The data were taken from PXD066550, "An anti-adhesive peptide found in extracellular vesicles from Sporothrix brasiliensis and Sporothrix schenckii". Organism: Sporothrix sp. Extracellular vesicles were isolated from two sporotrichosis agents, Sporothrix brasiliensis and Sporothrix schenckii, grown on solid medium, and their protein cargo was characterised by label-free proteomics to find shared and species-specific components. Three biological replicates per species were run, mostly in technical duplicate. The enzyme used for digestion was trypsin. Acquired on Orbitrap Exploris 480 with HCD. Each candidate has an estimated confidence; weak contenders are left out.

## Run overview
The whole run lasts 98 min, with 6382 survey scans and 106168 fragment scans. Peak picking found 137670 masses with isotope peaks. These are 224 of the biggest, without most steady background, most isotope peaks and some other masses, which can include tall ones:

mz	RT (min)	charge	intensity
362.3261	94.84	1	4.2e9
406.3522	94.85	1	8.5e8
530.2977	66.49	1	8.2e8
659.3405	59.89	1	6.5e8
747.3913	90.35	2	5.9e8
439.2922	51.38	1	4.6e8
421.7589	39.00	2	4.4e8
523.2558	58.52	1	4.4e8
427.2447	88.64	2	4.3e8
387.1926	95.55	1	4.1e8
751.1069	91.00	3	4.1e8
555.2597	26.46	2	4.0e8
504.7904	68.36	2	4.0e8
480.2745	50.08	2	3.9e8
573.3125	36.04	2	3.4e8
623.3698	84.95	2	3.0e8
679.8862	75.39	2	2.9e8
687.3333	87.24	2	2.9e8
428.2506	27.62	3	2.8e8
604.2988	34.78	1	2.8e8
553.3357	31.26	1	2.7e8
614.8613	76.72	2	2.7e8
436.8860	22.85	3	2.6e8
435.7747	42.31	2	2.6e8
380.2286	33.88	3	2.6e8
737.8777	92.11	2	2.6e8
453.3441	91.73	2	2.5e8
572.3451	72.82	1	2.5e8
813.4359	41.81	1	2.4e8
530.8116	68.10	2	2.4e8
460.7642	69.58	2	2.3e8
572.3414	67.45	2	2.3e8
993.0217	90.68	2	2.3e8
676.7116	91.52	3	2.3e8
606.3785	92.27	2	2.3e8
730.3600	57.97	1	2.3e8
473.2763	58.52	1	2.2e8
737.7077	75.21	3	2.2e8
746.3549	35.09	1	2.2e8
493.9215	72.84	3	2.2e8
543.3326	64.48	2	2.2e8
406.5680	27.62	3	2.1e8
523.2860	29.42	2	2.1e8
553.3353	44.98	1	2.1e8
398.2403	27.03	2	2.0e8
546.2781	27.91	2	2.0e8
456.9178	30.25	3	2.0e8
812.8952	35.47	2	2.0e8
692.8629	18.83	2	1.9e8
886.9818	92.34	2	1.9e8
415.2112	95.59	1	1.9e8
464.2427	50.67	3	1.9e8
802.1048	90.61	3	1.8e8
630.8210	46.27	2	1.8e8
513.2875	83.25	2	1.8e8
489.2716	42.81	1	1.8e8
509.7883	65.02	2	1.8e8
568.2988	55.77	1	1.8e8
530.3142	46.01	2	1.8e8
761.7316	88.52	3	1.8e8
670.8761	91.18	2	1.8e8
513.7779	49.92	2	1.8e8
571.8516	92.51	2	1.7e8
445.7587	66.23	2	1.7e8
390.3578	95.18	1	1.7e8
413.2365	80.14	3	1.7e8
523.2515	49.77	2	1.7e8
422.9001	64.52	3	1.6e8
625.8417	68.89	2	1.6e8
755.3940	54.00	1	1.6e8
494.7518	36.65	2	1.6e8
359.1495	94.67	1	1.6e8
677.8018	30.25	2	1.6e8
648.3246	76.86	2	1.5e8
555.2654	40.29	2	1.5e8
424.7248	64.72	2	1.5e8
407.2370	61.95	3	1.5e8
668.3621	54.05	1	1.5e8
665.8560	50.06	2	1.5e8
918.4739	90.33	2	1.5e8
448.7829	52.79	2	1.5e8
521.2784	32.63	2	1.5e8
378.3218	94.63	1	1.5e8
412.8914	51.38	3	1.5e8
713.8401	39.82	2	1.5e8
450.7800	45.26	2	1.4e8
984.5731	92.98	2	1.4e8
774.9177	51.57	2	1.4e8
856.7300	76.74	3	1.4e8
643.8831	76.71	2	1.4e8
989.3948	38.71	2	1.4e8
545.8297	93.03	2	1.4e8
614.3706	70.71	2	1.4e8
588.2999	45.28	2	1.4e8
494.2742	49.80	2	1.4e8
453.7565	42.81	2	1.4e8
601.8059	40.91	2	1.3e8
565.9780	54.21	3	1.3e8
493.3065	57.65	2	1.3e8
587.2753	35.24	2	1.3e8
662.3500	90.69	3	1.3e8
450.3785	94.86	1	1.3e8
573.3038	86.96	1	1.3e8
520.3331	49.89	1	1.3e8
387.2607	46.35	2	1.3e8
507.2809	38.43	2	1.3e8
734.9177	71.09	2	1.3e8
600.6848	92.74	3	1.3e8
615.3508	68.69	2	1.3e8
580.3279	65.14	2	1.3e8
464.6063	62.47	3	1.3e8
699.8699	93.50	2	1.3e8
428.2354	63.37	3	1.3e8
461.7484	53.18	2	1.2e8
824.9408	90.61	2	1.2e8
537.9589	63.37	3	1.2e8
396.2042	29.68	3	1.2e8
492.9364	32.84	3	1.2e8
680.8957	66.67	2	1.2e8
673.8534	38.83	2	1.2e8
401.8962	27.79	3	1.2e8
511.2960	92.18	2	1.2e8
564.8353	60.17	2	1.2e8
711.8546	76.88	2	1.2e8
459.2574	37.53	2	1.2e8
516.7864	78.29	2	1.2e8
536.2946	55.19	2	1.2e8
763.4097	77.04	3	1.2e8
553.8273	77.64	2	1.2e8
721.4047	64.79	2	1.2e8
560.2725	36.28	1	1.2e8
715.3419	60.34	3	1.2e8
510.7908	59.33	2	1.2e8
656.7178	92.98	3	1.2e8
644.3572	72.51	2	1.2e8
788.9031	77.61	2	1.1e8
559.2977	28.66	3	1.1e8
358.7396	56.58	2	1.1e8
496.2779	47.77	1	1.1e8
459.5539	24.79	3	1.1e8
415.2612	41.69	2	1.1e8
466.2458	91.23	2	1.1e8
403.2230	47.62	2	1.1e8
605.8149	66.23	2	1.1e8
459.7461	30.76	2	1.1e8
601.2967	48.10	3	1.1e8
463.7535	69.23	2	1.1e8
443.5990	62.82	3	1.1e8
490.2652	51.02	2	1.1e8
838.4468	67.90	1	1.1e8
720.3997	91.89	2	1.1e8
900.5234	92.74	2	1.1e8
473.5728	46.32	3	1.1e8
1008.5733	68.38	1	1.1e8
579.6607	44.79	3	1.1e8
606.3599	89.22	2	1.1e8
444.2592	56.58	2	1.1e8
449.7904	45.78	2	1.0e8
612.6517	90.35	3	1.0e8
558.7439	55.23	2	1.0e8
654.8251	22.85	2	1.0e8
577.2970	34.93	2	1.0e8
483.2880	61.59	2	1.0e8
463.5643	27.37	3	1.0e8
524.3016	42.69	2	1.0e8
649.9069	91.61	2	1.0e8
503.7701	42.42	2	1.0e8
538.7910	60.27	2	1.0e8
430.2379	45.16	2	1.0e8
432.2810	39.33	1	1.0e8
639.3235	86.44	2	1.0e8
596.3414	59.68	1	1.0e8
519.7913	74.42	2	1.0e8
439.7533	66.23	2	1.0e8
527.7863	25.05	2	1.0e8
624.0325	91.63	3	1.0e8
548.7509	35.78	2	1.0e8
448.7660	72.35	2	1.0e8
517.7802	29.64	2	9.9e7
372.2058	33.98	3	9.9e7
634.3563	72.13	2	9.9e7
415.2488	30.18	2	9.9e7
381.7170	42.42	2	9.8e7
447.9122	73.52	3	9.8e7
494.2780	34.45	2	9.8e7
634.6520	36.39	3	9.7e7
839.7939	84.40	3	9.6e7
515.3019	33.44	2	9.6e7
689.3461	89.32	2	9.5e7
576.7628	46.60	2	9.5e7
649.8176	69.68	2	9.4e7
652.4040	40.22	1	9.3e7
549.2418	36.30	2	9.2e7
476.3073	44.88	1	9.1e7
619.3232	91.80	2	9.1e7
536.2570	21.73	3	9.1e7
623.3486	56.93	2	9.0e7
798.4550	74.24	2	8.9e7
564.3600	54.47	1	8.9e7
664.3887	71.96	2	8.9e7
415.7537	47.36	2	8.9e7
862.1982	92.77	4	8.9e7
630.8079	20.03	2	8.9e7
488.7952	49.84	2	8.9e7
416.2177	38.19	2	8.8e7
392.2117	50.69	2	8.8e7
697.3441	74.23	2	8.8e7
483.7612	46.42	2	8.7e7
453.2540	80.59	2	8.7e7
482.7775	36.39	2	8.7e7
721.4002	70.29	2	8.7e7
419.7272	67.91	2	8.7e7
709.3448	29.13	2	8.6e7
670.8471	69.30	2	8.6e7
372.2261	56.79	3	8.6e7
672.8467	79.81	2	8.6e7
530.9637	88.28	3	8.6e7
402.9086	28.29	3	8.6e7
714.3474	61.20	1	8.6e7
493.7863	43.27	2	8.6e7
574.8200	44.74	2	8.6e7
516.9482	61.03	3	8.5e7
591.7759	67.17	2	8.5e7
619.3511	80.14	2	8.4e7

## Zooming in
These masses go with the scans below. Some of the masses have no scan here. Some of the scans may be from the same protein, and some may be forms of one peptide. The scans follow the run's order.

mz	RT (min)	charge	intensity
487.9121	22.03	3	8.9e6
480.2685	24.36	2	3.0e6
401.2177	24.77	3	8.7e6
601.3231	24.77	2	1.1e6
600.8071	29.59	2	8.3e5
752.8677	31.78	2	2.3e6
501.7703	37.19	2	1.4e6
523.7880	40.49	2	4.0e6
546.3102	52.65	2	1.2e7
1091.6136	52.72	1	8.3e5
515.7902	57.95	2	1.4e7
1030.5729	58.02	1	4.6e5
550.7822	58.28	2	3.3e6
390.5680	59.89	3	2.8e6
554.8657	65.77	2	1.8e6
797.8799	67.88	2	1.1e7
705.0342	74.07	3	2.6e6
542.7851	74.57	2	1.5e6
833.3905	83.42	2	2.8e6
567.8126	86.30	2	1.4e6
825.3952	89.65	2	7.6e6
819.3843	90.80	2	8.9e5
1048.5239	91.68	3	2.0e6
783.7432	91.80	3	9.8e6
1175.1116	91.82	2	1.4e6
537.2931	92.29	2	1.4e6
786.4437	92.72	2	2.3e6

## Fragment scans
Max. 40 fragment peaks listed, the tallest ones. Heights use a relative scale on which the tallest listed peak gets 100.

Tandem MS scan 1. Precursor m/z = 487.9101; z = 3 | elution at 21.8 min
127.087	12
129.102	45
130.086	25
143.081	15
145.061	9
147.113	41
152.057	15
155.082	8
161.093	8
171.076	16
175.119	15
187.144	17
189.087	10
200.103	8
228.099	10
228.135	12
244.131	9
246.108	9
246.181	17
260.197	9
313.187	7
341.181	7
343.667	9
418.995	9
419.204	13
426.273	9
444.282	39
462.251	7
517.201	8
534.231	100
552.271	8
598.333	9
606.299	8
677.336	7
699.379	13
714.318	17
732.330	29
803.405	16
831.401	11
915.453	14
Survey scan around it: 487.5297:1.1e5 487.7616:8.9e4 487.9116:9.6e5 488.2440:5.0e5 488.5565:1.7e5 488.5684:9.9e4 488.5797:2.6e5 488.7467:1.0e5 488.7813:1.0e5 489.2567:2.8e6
Sequences that fit:
* SGTLSTSETSHNLK (confidence 0.99)
Source protein: Elongation factor 2 (EFT2, A0ABP0AJT9, Sporothrix eucalyptigena)
Ions assigned: {"129.102": "y1-18", "130.086": "y1-17", "145.061": "b2", "147.113": "y1", "228.099": "b3-18", "246.108": "b3", "260.197": "y2", "341.181": "b4-18", "552.271": "y10^2", "598.333": "y5", "699.379": "y6", "915.453": "y8"}

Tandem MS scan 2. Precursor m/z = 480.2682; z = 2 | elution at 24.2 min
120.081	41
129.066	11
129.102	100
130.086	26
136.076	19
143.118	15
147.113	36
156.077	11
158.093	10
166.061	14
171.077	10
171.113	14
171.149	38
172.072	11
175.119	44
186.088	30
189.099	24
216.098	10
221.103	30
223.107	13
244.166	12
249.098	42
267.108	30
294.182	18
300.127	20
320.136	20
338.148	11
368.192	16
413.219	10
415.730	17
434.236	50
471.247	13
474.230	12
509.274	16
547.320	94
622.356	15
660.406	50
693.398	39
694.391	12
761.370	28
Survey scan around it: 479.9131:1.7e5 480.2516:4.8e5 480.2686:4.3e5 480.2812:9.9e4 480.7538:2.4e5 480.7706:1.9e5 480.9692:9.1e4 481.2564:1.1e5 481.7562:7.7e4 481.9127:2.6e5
Sequences that fit:
* GGGQIISTAR (confidence 0.99)
Source protein: Elongation factor 2 (EFT2, A0ABP0AJT9, Sporothrix eucalyptigena)
Ions assigned: {"158.093": "y1-17", "172.072": "b3", "175.119": "y1", "300.127": "b4", "413.219": "b5", "434.236": "y4", "509.274": "b6-17", "547.320": "y5", "660.406": "y6"}

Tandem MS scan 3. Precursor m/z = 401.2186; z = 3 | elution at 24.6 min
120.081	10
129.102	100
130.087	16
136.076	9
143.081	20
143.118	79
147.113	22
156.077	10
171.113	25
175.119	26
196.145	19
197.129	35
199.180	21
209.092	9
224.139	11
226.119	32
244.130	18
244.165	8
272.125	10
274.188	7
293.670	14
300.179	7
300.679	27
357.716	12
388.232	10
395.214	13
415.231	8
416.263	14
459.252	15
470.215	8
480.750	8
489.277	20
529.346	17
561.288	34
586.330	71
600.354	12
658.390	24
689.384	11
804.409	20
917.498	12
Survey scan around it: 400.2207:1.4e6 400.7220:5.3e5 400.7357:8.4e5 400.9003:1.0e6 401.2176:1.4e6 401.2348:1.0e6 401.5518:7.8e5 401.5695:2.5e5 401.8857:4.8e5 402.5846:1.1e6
Sequences that fit:
* QLMDKPTNVR (confidence 0.99)
Source protein: Elongation factor 2 (EFT2, A0ABP0AJT9, Sporothrix eucalyptigena)
Ions assigned: {"175.119": "y1", "224.139": "b2-18", "274.188": "y2", "293.670": "y5^2", "357.716": "y6^2", "388.232": "y3", "395.214": "p-18^3", "415.231": "y7^2", "480.750": "y8^2", "489.277": "y4", "586.330": "y5"}

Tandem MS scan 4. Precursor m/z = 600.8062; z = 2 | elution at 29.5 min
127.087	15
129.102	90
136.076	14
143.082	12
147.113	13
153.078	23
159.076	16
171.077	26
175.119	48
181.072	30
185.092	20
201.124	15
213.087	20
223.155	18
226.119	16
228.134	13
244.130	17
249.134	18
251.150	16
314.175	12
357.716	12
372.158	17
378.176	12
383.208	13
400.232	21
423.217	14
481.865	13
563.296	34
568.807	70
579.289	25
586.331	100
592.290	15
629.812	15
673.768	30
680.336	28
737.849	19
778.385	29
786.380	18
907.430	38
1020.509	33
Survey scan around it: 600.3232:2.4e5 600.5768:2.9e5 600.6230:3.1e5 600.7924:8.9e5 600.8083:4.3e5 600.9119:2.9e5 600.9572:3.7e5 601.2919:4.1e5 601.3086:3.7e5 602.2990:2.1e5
Against scan 3, this peptide measures about 1.04 Da lighter. Recurring here: scan 3's y1, y5 and y6^2.
Sequences that fit:
* (pyro)-QLM(ox)DKPTNVR (confidence 0.90)
Source protein: Elongation factor 2 (EFT2, A0ABP0AJT9, Sporothrix eucalyptigena)
Ions assigned: {"175.119": "y1", "357.716": "y6^2", "372.158": "b3", "568.807": "p-64^2", "586.331": "y5", "592.290": "p-17^2"}

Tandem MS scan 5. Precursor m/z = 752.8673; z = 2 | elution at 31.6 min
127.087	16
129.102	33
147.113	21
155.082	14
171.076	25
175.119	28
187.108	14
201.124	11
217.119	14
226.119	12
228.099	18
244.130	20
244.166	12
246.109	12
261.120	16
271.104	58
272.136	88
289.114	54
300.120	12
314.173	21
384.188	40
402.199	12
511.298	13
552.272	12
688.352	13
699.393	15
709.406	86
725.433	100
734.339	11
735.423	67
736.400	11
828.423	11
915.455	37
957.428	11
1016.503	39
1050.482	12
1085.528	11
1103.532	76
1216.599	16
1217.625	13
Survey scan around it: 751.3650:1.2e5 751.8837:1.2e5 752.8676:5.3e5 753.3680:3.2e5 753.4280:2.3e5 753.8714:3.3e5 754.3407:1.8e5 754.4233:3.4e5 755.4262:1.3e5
Against scan 1, this peptide measures about 43.01 Da heavier. Shared peaks include that scan's y1, y8 and y10^2. Shifted by that mass: scan 1's b3 to 289.114.
Sequences that fit:
* (carb)-SGTLSTSETSHNLK (confidence 0.80)
Source protein: Elongation factor 2 (EFT2, A0ABP0AJT9, Sporothrix eucalyptigena), if the peptide is right
Ions assigned: {"129.102": "y1-18", "147.113": "y1", "261.120": "a3", "271.104": "b3-18", "289.114": "b3", "384.188": "b4-18", "402.199": "b4", "511.298": "y4", "552.272": "y10^2", "828.423": "y7", "915.455": "y8", "1016.503": "y9", "1085.528": "y10-18", "1103.532": "y10"}

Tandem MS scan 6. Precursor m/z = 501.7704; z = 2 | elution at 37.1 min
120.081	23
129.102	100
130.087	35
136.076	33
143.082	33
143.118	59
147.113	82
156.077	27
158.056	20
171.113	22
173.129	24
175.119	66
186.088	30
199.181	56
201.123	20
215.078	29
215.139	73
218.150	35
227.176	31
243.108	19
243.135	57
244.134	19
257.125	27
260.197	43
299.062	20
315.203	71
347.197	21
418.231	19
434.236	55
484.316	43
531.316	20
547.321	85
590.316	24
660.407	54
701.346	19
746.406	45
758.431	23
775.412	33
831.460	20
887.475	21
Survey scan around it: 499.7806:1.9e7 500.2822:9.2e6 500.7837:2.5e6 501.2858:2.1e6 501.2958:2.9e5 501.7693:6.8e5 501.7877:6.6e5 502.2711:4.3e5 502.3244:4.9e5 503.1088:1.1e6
Compared with scan 2, the neutral mass is about 43.00 Da heavier. Recurring here: that scan's y1, y4, y5 and y6. Moved by the same mass: scan 2's b3 to 215.078.
Sequences that fit:
* (carb)-GGGQIISTAR (confidence 0.80)
Source protein: Elongation factor 2 (EFT2, A0ABP0AJT9, Sporothrix eucalyptigena), if the peptide is right
Ions assigned: {"158.056": "b2", "175.119": "y1", "215.078": "b3", "243.108": "internal GGQ", "434.236": "y4", "547.321": "y5", "660.407": "y6"}

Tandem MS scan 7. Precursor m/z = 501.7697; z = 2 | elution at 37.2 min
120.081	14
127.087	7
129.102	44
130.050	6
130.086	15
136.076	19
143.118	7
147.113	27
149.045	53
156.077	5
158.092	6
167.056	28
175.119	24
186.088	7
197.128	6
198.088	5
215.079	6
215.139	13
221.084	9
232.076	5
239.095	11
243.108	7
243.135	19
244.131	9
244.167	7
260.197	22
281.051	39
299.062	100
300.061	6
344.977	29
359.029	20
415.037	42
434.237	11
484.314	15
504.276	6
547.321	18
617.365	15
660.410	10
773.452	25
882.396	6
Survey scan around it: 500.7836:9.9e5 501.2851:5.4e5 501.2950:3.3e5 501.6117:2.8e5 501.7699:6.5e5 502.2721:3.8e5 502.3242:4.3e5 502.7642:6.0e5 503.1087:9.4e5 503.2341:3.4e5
Sequences that fit:
* (carb)-GGGQIISTAR (confidence 0.35)
Source protein: Elongation factor 2 (EFT2, A0ABP0AJT9, Sporothrix eucalyptigena), if the peptide is right
Ions assigned: {"158.092": "y1-17", "175.119": "y1", "215.079": "b3", "434.237": "y4", "547.321": "y5", "660.410": "y6"}

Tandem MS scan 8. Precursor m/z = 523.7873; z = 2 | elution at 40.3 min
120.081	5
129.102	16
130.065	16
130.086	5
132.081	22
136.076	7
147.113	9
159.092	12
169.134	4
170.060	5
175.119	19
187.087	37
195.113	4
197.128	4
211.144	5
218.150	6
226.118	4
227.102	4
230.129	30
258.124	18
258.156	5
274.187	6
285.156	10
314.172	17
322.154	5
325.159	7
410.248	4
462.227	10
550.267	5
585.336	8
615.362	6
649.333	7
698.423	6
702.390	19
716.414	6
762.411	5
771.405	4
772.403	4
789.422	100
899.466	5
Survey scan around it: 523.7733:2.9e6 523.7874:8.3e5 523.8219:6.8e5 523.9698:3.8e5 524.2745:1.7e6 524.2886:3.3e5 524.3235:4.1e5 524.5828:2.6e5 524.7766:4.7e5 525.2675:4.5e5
Sequences that fit:
* VGQIVLDM(ox)R (confidence 0.90)
Source protein: Elongation factor 2 (EFT2, A0ABP0AJT9, Sporothrix eucalyptigena)
Ions assigned: {"129.102": "a2", "175.119": "y1", "258.156": "y2-64", "285.156": "b3", "322.154": "y2", "550.267": "y4", "585.336": "y5-64", "649.333": "y5", "698.423": "y6-64", "762.411": "y6"}

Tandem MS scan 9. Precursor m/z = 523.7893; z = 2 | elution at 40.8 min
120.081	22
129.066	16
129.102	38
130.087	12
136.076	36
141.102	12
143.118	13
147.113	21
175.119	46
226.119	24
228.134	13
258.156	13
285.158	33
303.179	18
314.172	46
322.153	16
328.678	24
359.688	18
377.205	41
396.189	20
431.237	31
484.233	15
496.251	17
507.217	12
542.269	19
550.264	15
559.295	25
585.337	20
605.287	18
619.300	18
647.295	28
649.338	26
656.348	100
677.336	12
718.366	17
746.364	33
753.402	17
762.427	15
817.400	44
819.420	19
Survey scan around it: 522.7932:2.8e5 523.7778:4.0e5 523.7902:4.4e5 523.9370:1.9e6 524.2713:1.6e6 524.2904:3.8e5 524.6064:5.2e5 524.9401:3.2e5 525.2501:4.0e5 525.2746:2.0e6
The same precursor as scan 8. Recurring here: that scan's b3, y1, y2, y4, y5 and y6.
Sequences that fit:
* VGQIVLDM(ox)R (confidence 0.98)
Source protein: Elongation factor 2 (EFT2, A0ABP0AJT9, Sporothrix eucalyptigena)
Ions assigned: {"129.102": "a2", "175.119": "y1", "258.156": "y2-64", "285.158": "b3", "322.153": "y2", "550.264": "y4", "585.337": "y5-64", "649.338": "y5", "762.427": "y6"}

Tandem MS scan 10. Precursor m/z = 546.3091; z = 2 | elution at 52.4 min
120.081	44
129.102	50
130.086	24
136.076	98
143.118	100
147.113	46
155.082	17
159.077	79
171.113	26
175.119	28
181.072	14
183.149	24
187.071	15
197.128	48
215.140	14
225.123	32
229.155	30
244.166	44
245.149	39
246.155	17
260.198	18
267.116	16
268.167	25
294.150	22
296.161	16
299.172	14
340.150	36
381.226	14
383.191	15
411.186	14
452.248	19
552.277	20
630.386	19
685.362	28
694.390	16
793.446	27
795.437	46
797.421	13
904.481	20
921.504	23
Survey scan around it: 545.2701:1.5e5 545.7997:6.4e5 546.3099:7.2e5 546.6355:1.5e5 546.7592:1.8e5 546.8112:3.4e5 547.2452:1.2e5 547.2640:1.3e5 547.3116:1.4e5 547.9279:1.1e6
Sequences that fit:
* AVQYLQEIK (confidence 0.98)
Source protein: Elongation factor 2 (EFT2, A0ABP0AJT9, Sporothrix eucalyptigena)
Ions assigned: {"129.102": "y1-18", "130.086": "y1-17", "136.076": "immonium Y", "143.118": "a2", "147.113": "y1", "171.113": "b2", "260.198": "y2", "299.172": "b3", "452.248": "y7-18^2", "630.386": "y5", "685.362": "b6-18", "793.446": "y6", "904.481": "y7-17", "921.504": "y7"}

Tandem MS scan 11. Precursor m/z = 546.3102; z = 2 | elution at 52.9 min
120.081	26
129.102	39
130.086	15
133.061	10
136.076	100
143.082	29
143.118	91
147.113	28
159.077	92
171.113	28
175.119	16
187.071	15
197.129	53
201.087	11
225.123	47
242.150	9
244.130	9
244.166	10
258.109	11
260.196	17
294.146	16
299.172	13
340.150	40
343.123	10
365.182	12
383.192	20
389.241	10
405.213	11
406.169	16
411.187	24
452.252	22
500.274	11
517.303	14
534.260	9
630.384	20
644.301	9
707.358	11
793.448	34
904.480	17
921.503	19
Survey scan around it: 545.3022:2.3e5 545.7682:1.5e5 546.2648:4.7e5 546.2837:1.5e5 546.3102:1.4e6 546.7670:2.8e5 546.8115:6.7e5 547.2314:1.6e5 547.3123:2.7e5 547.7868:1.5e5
The same precursor as scan 10. Recurring here: scan 10's b2, b3, y1, y2, y5, y6 and y7.
Sequences that fit:
* AVQYLQEIK (confidence 0.99)
Source protein: Elongation factor 2 (EFT2, A0ABP0AJT9, Sporothrix eucalyptigena)
Ions assigned: {"129.102": "y1-18", "130.086": "y1-17", "136.076": "immonium Y", "143.118": "a2", "147.113": "y1", "171.113": "b2", "242.150": "internal LQ", "258.109": "internal QE", "260.196": "y2", "299.172": "b3", "389.241": "y3", "405.213": "internal QYL", "452.252": "y7-18^2", "500.274": "y4-17", "517.303": "y4", "534.260": "internal YLQE", "630.384": "y5", "793.448": "y6", "904.480": "y7-17", "921.503": "y7"}

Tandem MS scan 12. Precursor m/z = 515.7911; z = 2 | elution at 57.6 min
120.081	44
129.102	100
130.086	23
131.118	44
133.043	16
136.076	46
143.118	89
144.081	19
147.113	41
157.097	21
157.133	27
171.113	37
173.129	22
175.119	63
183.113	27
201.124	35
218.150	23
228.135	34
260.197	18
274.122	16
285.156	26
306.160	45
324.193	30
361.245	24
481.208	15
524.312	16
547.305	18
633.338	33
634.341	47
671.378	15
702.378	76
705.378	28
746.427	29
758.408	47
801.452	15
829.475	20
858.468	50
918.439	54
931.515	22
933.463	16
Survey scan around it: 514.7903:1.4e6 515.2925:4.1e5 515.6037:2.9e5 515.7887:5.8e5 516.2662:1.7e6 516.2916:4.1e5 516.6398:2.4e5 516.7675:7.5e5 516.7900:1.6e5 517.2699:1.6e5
Relative to scan 8, the neutral mass is about 15.99 Da lighter. Shared peaks include scan 8's b3 and y1. Moved by the same mass: that scan's y2 to 306.160, y5 to 633.338, y6 to 746.427.
Sequences that fit:
* VGQIVLDMR (confidence 0.99)
Source protein: Elongation factor 2 (EFT2, A0ABP0AJT9, Sporothrix eucalyptigena)
Ions assigned: {"129.102": "a2", "157.097": "b2", "175.119": "y1", "285.156": "b3", "306.160": "y2", "633.338": "y5", "746.427": "y6"}

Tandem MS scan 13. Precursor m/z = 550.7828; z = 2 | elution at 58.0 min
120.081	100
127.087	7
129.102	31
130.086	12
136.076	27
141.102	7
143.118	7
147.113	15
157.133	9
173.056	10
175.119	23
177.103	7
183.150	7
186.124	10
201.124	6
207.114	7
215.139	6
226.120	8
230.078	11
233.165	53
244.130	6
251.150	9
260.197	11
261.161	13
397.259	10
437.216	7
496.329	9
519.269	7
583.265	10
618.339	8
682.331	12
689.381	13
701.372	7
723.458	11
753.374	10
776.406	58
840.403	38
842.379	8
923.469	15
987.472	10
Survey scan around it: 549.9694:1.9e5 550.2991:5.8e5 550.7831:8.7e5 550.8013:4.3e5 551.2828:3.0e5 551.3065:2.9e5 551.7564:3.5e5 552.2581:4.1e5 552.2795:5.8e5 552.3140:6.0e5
Sequences that fit:
* IFSAVM(ox)NFR (confidence 0.99)
Source protein: Elongation factor 2 (EFT2, A0ABP0AJT9, Sporothrix eucalyptigena)
Ions assigned: {"120.081": "immonium F", "175.119": "y1", "233.165": "a2", "261.161": "b2", "519.269": "y4-64", "583.265": "y4", "618.339": "y5-64", "682.331": "y5", "753.374": "y6", "776.406": "y7-64", "840.403": "y7", "923.469": "y8-64", "987.472": "y8"}

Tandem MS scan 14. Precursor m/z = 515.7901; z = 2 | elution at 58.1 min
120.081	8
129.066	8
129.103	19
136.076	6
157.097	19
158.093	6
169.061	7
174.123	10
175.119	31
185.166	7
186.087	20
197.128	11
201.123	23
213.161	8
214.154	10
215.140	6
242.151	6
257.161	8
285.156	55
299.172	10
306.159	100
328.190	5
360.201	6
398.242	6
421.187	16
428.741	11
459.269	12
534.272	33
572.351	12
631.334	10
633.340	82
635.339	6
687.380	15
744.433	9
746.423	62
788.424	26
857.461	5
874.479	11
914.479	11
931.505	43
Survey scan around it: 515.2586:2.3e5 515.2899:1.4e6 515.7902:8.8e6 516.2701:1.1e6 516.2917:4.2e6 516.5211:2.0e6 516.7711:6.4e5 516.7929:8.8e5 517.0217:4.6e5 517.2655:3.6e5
The same precursor as scan 12. Shared peaks include scan 12's b2, b3, y1, y2, y5 and y6.
Sequences that fit:
* VGQIVLDMR (confidence 0.99)
Source protein: Elongation factor 2 (EFT2, A0ABP0AJT9, Sporothrix eucalyptigena)
Ions assigned: {"129.103": "a2", "157.097": "b2", "158.093": "y1-17", "175.119": "y1", "185.166": "internal IV-28", "186.087": "internal GQ", "213.161": "internal IV", "214.154": "internal QI-28", "242.151": "internal QI", "257.161": "a3", "285.156": "b3", "299.172": "internal GQI", "306.159": "y2", "398.242": "b4", "421.187": "y3", "428.741": "y7-18^2", "534.272": "y4", "633.340": "y5", "746.423": "y6", "857.461": "y7-17", "874.479": "y7", "914.479": "y8-17", "931.505": "y8"}

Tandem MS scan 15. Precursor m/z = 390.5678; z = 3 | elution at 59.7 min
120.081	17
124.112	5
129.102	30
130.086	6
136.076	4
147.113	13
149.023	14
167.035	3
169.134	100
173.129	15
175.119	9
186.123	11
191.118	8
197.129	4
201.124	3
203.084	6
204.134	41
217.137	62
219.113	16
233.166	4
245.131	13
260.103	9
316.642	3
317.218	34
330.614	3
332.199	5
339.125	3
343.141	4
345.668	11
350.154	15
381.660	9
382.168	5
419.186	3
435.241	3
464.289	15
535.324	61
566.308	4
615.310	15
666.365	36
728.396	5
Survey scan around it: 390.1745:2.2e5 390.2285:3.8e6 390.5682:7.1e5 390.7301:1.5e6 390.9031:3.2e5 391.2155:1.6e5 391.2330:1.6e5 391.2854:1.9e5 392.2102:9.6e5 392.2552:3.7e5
Sequences that fit:
* LSLKLPVEDR (confidence 0.90)
Source protein: Elongation factor 2 (EFT2, A0ABP0AJT9, Sporothrix eucalyptigena)
Ions assigned: {"173.129": "a2", "175.119": "y1", "201.124": "b2", "419.186": "y3", "615.310": "y5", "728.396": "y6"}

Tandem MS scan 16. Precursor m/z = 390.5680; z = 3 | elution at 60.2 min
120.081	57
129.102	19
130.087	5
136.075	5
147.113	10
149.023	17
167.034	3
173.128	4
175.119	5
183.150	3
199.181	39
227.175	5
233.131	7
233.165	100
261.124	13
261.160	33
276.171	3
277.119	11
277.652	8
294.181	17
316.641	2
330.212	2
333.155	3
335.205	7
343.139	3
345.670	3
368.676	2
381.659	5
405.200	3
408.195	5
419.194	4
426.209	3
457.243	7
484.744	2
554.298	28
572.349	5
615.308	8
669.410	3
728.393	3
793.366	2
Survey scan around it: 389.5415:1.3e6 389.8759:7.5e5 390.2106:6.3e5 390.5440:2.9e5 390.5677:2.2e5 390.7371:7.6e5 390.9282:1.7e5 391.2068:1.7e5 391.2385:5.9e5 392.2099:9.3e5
Same precursor as scan 15. Shared peaks include scan 15's y1, y3, y5 and y6.
Sequences that fit:
* LSLKLPVEDR (confidence 0.90)
Source protein: Elongation factor 2 (EFT2, A0ABP0AJT9, Sporothrix eucalyptigena)
Ions assigned: {"173.128": "a2", "175.119": "y1", "419.194": "y3", "615.308": "y5", "728.393": "y6"}

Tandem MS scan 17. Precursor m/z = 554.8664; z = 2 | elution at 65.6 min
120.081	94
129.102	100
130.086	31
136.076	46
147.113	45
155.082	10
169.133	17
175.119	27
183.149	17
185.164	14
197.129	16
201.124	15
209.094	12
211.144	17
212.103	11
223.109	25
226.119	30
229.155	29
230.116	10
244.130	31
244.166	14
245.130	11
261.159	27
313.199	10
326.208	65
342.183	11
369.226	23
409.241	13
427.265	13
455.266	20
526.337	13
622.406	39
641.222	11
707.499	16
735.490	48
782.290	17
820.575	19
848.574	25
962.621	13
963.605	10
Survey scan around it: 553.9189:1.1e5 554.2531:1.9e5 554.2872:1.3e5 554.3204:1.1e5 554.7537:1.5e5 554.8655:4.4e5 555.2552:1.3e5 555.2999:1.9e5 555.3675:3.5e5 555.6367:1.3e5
Sequences that fit:
* (carb)-IRPVIIINK (confidence 0.70)
Source protein: Elongation factor 2 (EFT2, A0ABP0AJT9, Sporothrix eucalyptigena), if the peptide is right
Ions assigned: {"129.102": "a1", "130.086": "y1-17", "147.113": "y1", "244.130": "y2-17", "244.166": "y4^2", "261.159": "y2", "313.199": "b2", "622.406": "b5", "707.499": "a6", "735.490": "b6", "820.575": "a7", "848.574": "b7", "962.621": "b8"}

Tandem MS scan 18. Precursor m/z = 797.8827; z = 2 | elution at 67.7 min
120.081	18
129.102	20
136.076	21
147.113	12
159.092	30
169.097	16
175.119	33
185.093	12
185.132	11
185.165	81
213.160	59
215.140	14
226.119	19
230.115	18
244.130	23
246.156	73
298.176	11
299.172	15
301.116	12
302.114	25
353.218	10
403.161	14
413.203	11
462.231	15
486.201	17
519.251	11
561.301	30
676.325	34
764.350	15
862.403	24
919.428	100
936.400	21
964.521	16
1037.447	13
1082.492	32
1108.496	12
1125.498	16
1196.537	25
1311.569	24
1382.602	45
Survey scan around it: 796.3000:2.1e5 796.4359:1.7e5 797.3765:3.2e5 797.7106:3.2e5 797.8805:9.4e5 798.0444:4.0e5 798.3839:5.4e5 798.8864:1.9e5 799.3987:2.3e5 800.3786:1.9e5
Sequences that fit:
* VLADNYGWDVTDAR (confidence 0.99)
Source protein: Elongation factor 2 (EFT2, A0ABP0AJT9, Sporothrix eucalyptigena)
Ions assigned: {"136.076": "immonium Y", "159.092": "immonium W", "175.119": "y1", "185.165": "a2", "213.160": "b2", "246.156": "y2", "301.116": "internal ADN", "302.114": "internal WD", "462.231": "y4", "561.301": "y5", "676.325": "b6", "862.403": "y7", "919.428": "b8", "1082.492": "y9", "1196.537": "y10", "1311.569": "y11", "1382.602": "y12"}

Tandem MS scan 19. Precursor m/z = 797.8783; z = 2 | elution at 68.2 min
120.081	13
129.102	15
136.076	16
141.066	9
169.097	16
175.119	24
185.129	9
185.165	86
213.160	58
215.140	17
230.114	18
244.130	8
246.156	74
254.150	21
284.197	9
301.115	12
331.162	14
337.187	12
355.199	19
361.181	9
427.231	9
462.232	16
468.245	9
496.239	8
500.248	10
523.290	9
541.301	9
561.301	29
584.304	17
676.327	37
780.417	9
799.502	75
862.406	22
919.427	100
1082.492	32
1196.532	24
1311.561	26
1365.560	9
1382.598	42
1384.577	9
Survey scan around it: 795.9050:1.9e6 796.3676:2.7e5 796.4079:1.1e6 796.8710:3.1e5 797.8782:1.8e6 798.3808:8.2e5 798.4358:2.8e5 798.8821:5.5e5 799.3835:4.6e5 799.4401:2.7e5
The same precursor as scan 18. Recurring here: that scan's y2, y4, y5, y7, y9, y10, y11 and y12.
Sequences that fit:
* VLADNYGWDVTDAR (confidence 0.99)
Source protein: Elongation factor 2 (EFT2, A0ABP0AJT9, Sporothrix eucalyptigena)
Ions assigned: {"136.076": "immonium Y", "175.119": "y1", "185.129": "internal LA", "185.165": "a2", "213.160": "b2", "246.156": "y2", "284.197": "b3", "301.115": "internal ADN", "361.181": "y3", "462.232": "y4", "496.239": "b5-17", "561.301": "y5", "676.327": "b6", "862.406": "y7", "919.427": "b8", "1082.492": "y9", "1196.532": "y10", "1311.561": "y11", "1365.560": "y12-17", "1382.598": "y12"}

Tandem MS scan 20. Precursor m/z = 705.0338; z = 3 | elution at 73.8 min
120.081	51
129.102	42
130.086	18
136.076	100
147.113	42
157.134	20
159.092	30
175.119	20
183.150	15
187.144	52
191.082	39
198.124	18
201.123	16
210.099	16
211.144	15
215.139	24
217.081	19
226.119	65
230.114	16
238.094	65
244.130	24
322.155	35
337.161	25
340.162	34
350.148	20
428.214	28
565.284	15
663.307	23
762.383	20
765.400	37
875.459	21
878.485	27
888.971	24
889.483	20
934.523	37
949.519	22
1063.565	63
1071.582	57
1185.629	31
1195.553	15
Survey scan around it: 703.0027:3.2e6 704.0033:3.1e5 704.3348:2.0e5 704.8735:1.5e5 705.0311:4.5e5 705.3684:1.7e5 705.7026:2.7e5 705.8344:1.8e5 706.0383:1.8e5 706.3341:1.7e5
Sequences that fit:
* (carb)-GHVFNEEQRPGTPLFTIK (confidence 0.35)
Source protein: Elongation factor 2 (EFT2, A0ABP0AJT9, Sporothrix eucalyptigena), if the peptide is right
Ions assigned: {"120.081": "immonium F", "129.102": "y1-18", "130.086": "y1-17", "147.113": "y1", "210.099": "a2", "238.094": "b2", "337.161": "b3", "888.971": "y15^2"}

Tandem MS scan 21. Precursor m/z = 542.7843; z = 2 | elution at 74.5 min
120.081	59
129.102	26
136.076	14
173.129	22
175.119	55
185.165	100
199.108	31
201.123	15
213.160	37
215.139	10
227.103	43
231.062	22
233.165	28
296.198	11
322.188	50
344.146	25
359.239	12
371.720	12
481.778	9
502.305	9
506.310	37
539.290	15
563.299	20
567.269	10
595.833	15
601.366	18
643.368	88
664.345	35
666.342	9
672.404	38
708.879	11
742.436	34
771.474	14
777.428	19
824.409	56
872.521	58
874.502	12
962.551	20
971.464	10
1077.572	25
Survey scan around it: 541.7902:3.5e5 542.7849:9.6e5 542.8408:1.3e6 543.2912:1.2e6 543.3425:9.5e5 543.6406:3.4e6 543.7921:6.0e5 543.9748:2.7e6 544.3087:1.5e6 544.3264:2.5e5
Relative to scan 13, the neutral mass is about 16.00 Da lighter. Shared peaks include that scan's y1. Moved by the same mass: scan 13's y4 to 567.269, y5 to 666.342, y7 to 824.409, y8 to 971.464.
Sequences that fit:
* IFSAVMNFR (confidence 0.99)
Source protein: Elongation factor 2 (EFT2, A0ABP0AJT9, Sporothrix eucalyptigena)
Ions assigned: {"120.081": "immonium F", "175.119": "y1", "233.165": "a2", "322.188": "y2", "567.269": "y4", "666.342": "y5", "824.409": "y7", "971.464": "y8"}
Apparently also in the isolation window: LVTVAVLVDR, charge 2, m/z 542.84; its peaks: b2 213.160, y5 601.366, y6 672.404, y7 771.474, y8 872.521

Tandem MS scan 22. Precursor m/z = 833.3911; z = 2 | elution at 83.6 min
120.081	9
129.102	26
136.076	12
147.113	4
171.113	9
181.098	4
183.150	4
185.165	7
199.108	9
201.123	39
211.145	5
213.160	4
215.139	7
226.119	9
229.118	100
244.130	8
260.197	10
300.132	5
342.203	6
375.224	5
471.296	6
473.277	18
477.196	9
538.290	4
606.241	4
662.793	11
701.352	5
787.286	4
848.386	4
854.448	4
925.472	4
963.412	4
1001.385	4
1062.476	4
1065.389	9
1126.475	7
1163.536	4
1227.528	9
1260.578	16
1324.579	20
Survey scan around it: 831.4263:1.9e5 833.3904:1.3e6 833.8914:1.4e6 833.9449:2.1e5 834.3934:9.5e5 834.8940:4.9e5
Sequences that fit:
* VELPTYDM(ox)YYDKL (confidence 0.99)
Source protein: Elongation factor 2 (EFT2, A0ABP0AJT9, Sporothrix eucalyptigena)
Ions assigned: {"136.076": "immonium Y", "171.113": "internal PT-28", "181.098": "internal PT-18", "183.150": "internal LP-28", "199.108": "internal PT", "201.123": "a2", "211.145": "internal LP", "229.118": "b2", "244.130": "internal DK", "260.197": "y2", "342.203": "b3", "375.224": "y3", "477.196": "internal PTYD", "538.290": "y4", "662.793": "y10^2", "701.352": "y5", "848.386": "y6", "963.412": "y7", "1062.476": "y8-64", "1126.475": "y8", "1227.528": "y9", "1260.578": "y10-64", "1324.579": "y10"}

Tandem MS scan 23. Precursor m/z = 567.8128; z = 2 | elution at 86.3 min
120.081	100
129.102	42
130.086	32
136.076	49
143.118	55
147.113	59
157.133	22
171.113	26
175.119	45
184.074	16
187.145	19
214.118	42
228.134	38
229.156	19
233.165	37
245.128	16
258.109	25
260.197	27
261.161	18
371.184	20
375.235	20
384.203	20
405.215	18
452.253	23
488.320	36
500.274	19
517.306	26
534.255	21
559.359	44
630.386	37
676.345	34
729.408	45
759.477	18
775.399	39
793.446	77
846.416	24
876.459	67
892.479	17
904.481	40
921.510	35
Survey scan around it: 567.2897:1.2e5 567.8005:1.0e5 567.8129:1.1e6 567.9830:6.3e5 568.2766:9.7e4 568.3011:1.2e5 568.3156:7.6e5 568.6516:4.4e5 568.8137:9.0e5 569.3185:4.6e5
Against scan 11, this peptide measures about 43.01 Da heavier. Recurring here: scan 11's y1, y2, y5, y6 and y7. Moved by the same mass: that scan's b2 to 214.118.
Sequences that fit:
* (carb)-AVQYLQEIK (confidence 0.75)
Source protein: Elongation factor 2 (EFT2, A0ABP0AJT9, Sporothrix eucalyptigena), if the peptide is right
Ions assigned: {"129.102": "y1-18", "130.086": "y1-17", "136.076": "immonium Y", "147.113": "y1", "214.118": "b2", "260.197": "y2", "405.215": "internal QYL", "452.253": "y7-18^2", "500.274": "y4-17", "534.255": "internal YLQE", "630.386": "y5", "793.446": "y6", "904.481": "y7-17", "921.510": "y7"}

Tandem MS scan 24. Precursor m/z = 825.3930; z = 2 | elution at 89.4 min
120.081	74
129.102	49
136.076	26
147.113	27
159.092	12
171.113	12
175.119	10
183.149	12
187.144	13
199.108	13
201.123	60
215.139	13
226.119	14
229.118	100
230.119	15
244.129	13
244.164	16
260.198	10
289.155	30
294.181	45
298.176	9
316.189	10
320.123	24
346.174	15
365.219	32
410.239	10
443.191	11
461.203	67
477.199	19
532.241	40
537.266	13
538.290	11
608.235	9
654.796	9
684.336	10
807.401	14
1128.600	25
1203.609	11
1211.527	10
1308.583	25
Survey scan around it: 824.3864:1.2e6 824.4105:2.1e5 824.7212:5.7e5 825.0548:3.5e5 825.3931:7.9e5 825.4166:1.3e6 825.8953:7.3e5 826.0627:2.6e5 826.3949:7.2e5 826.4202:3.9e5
Compared with scan 22, this peptide measures about 16.00 Da lighter. The peaks in common include that scan's b2, y2 and y4. Moved by the same mass, divided by the ion's charge: scan 22's y9 to 1211.527, y10 to 1308.583, y10^2 to 654.796.
Sequences that fit:
* VELPTYDMYYDKL (confidence 0.90)
Source protein: Elongation factor 2 (EFT2, A0ABP0AJT9, Sporothrix eucalyptigena)
Ions assigned: {"136.076": "immonium Y", "201.123": "a2", "229.118": "b2", "260.198": "y2", "477.199": "internal PTYD", "538.290": "y4", "608.235": "internal PTYDM", "654.796": "y10^2", "1211.527": "y9", "1308.583": "y10"}

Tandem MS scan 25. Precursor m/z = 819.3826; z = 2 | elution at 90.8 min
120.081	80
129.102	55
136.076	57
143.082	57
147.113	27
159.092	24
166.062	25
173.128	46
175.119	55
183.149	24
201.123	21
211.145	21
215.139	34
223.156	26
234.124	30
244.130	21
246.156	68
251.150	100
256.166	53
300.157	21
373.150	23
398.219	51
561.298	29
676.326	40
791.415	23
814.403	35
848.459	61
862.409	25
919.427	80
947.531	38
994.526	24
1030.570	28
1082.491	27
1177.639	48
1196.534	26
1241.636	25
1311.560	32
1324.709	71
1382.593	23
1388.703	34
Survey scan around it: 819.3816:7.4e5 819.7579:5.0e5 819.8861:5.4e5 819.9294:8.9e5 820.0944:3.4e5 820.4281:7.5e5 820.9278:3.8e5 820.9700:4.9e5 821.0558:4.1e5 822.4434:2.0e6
Against scan 18, the neutral mass is about 43.00 Da heavier. The peaks in common include scan 18's y1, y2, y5, y7, y9, y10, y11 and y12. Shifted by that mass: that scan's b2 to 256.166.
Sequences that fit:
* (carb)-VLADNYGWDVTDAR (confidence 0.85)
Source protein: Elongation factor 2 (EFT2, A0ABP0AJT9, Sporothrix eucalyptigena)
Ions assigned: {"136.076": "immonium Y", "143.082": "b1", "159.092": "immonium W", "175.119": "y1", "246.156": "y2", "256.166": "b2", "300.157": "internal LAD", "561.298": "y5", "676.326": "y6", "862.409": "y7", "919.427": "y8", "1082.491": "y9", "1196.534": "y10", "1311.560": "y11", "1382.593": "y12"}

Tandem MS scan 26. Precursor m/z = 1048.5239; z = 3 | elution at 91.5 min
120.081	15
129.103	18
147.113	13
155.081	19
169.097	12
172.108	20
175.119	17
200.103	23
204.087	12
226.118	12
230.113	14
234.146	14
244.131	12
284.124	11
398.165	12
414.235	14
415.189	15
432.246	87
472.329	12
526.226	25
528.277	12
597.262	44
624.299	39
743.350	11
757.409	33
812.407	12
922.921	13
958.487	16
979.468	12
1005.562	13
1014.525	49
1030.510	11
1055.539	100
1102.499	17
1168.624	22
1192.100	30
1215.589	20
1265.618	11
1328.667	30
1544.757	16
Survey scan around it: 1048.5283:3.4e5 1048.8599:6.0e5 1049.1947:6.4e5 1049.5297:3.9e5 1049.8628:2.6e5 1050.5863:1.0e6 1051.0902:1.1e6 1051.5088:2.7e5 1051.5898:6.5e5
Sequences that fit:
* QATGGQAFPQSVFDHYQILPGGSPLDPTSK (confidence 0.90)
Source protein: a variant or close relative of Elongation factor 2 (EFT2, A0ABP0AJT9, Sporothrix eucalyptigena)
Ions assigned: {"120.081": "immonium F", "129.103": "y1-18", "147.113": "y1", "155.081": "internal PG", "172.108": "a2", "200.103": "b2", "226.118": "internal PQ", "230.113": "internal ATG", "234.146": "y2", "284.124": "b3-17", "398.165": "b5-17", "414.235": "y4-18", "415.189": "b5", "432.246": "y4", "526.226": "b6-17", "528.277": "y11^2", "597.262": "b7-17", "743.350": "b8-18", "757.409": "y7", "922.921": "b17-18^2", "958.487": "y10", "979.468": "b18-18^2", "1055.539": "y11", "1168.624": "y12", "1192.100": "y22^2"}

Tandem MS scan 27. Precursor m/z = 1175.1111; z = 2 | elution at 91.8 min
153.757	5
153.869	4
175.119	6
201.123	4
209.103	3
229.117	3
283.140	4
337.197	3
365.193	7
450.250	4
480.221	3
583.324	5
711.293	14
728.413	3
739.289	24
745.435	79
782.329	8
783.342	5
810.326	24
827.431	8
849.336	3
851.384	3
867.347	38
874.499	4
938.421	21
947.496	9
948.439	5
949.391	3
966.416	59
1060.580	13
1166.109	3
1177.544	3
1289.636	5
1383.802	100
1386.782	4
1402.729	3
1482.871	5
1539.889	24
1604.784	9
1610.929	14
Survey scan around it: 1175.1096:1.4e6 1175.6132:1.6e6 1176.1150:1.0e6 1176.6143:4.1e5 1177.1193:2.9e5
Sequences that fit:
* DLEEDHAGVPLIISDPVVQFR (confidence 0.99)
Source protein: Elongation factor 2 (EFT2, A0ABP0AJT9, Sporothrix eucalyptigena)
Ions assigned: {"175.119": "y1", "201.123": "a2", "209.103": "internal HA", "229.117": "b2", "365.193": "internal HAGV", "450.250": "y3", "711.293": "a6", "728.413": "y6-17", "739.289": "b6", "745.435": "y6", "782.329": "a7", "810.326": "b7", "849.336": "b8-18", "867.347": "b8", "874.499": "y16^2", "938.421": "a9", "947.496": "y8", "966.416": "b9", "1060.580": "y9", "1166.109": "p-18^2", "1289.636": "b12", "1383.802": "y12", "1402.729": "b13", "1482.871": "y13", "1539.889": "y14", "1604.784": "b15", "1610.929": "y15"}

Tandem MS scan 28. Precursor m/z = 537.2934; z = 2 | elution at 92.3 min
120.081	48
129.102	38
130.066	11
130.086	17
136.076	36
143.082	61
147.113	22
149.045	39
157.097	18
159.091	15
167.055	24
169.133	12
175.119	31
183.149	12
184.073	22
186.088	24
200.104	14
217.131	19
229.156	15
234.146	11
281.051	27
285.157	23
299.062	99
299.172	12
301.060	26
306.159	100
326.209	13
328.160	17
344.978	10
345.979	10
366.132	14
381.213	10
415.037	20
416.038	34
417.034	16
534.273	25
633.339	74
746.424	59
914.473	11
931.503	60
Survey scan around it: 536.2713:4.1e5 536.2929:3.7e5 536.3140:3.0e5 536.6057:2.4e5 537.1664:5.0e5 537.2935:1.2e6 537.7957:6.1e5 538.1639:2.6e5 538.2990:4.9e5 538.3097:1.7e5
Compared with scan 12, this peptide measures about 43.00 Da heavier. The peaks in common include scan 12's y1, y2, y5 and y6. Moved by the same mass: scan 12's b2 to 200.104, b3 to 328.160.
Sequences that fit:
* (carb)-VGQIVLDMR (confidence 0.85)
Source protein: Elongation factor 2 (EFT2, A0ABP0AJT9, Sporothrix eucalyptigena)
Ions assigned: {"143.082": "b1", "175.119": "y1", "200.104": "b2", "299.172": "internal GQI", "306.159": "y2", "328.160": "b3", "534.273": "y4", "633.339": "y5", "746.424": "y6", "914.473": "y8-17", "931.503": "y8"}

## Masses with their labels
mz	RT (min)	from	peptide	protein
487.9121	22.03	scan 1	SGTLSTSETSHNLK	EFT2
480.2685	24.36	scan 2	GGGQIISTAR	EFT2
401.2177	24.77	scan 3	QLMDKPTNVR	EFT2
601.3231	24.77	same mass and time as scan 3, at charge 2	QLMDKPTNVR	EFT2
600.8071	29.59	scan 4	(pyro)-QLM(ox)DKPTNVR	EFT2
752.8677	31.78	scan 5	(carb)-SGTLSTSETSHNLK (uncertain)	EFT2, if the peptide is right
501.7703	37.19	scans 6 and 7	(carb)-GGGQIISTAR (uncertain)	EFT2, if the peptide is right
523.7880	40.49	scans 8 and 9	VGQIVLDM(ox)R	EFT2
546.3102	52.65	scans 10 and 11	AVQYLQEIK	EFT2
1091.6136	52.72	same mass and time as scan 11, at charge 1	AVQYLQEIK	EFT2
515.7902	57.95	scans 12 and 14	VGQIVLDMR	EFT2
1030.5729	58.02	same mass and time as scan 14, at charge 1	VGQIVLDMR	EFT2
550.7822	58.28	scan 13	IFSAVM(ox)NFR	EFT2
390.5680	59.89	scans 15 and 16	LSLKLPVEDR	EFT2
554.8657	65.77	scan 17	(carb)-IRPVIIINK (uncertain)	EFT2, if the peptide is right
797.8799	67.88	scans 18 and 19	VLADNYGWDVTDAR	EFT2
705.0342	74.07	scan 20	(carb)-GHVFNEEQRPGTPLFTIK (only a guess)	EFT2, if the peptide is right
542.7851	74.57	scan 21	IFSAVMNFR	EFT2
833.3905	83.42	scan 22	VELPTYDM(ox)YYDKL	EFT2
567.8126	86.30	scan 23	(carb)-AVQYLQEIK (uncertain)	EFT2, if the peptide is right
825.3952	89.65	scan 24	VELPTYDMYYDKL	EFT2
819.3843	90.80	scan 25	(carb)-VLADNYGWDVTDAR	EFT2
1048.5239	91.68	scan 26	QATGGQAFPQSVFDHYQILPGGSPLDPTSK	a variant or close relative of EFT2
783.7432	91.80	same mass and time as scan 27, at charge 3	DLEEDHAGVPLIISDPVVQFR	EFT2
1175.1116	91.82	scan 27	DLEEDHAGVPLIISDPVVQFR	EFT2
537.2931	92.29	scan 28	(carb)-VGQIVLDMR	EFT2
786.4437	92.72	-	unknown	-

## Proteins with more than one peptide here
- Scans 1, 2, 3, 4, 8, 9, 10, 11, 12, 13, 14, 15, 16, 18, 19, 21, 22, 24, 25, 26, 27 and 28: 11 peptides of Elongation factor 2 (EFT2, A0ABP0AJT9, Sporothrix eucalyptigena) or of its close relatives. Scans 5, 6, 7, 17, 20 and 23 may belong here too.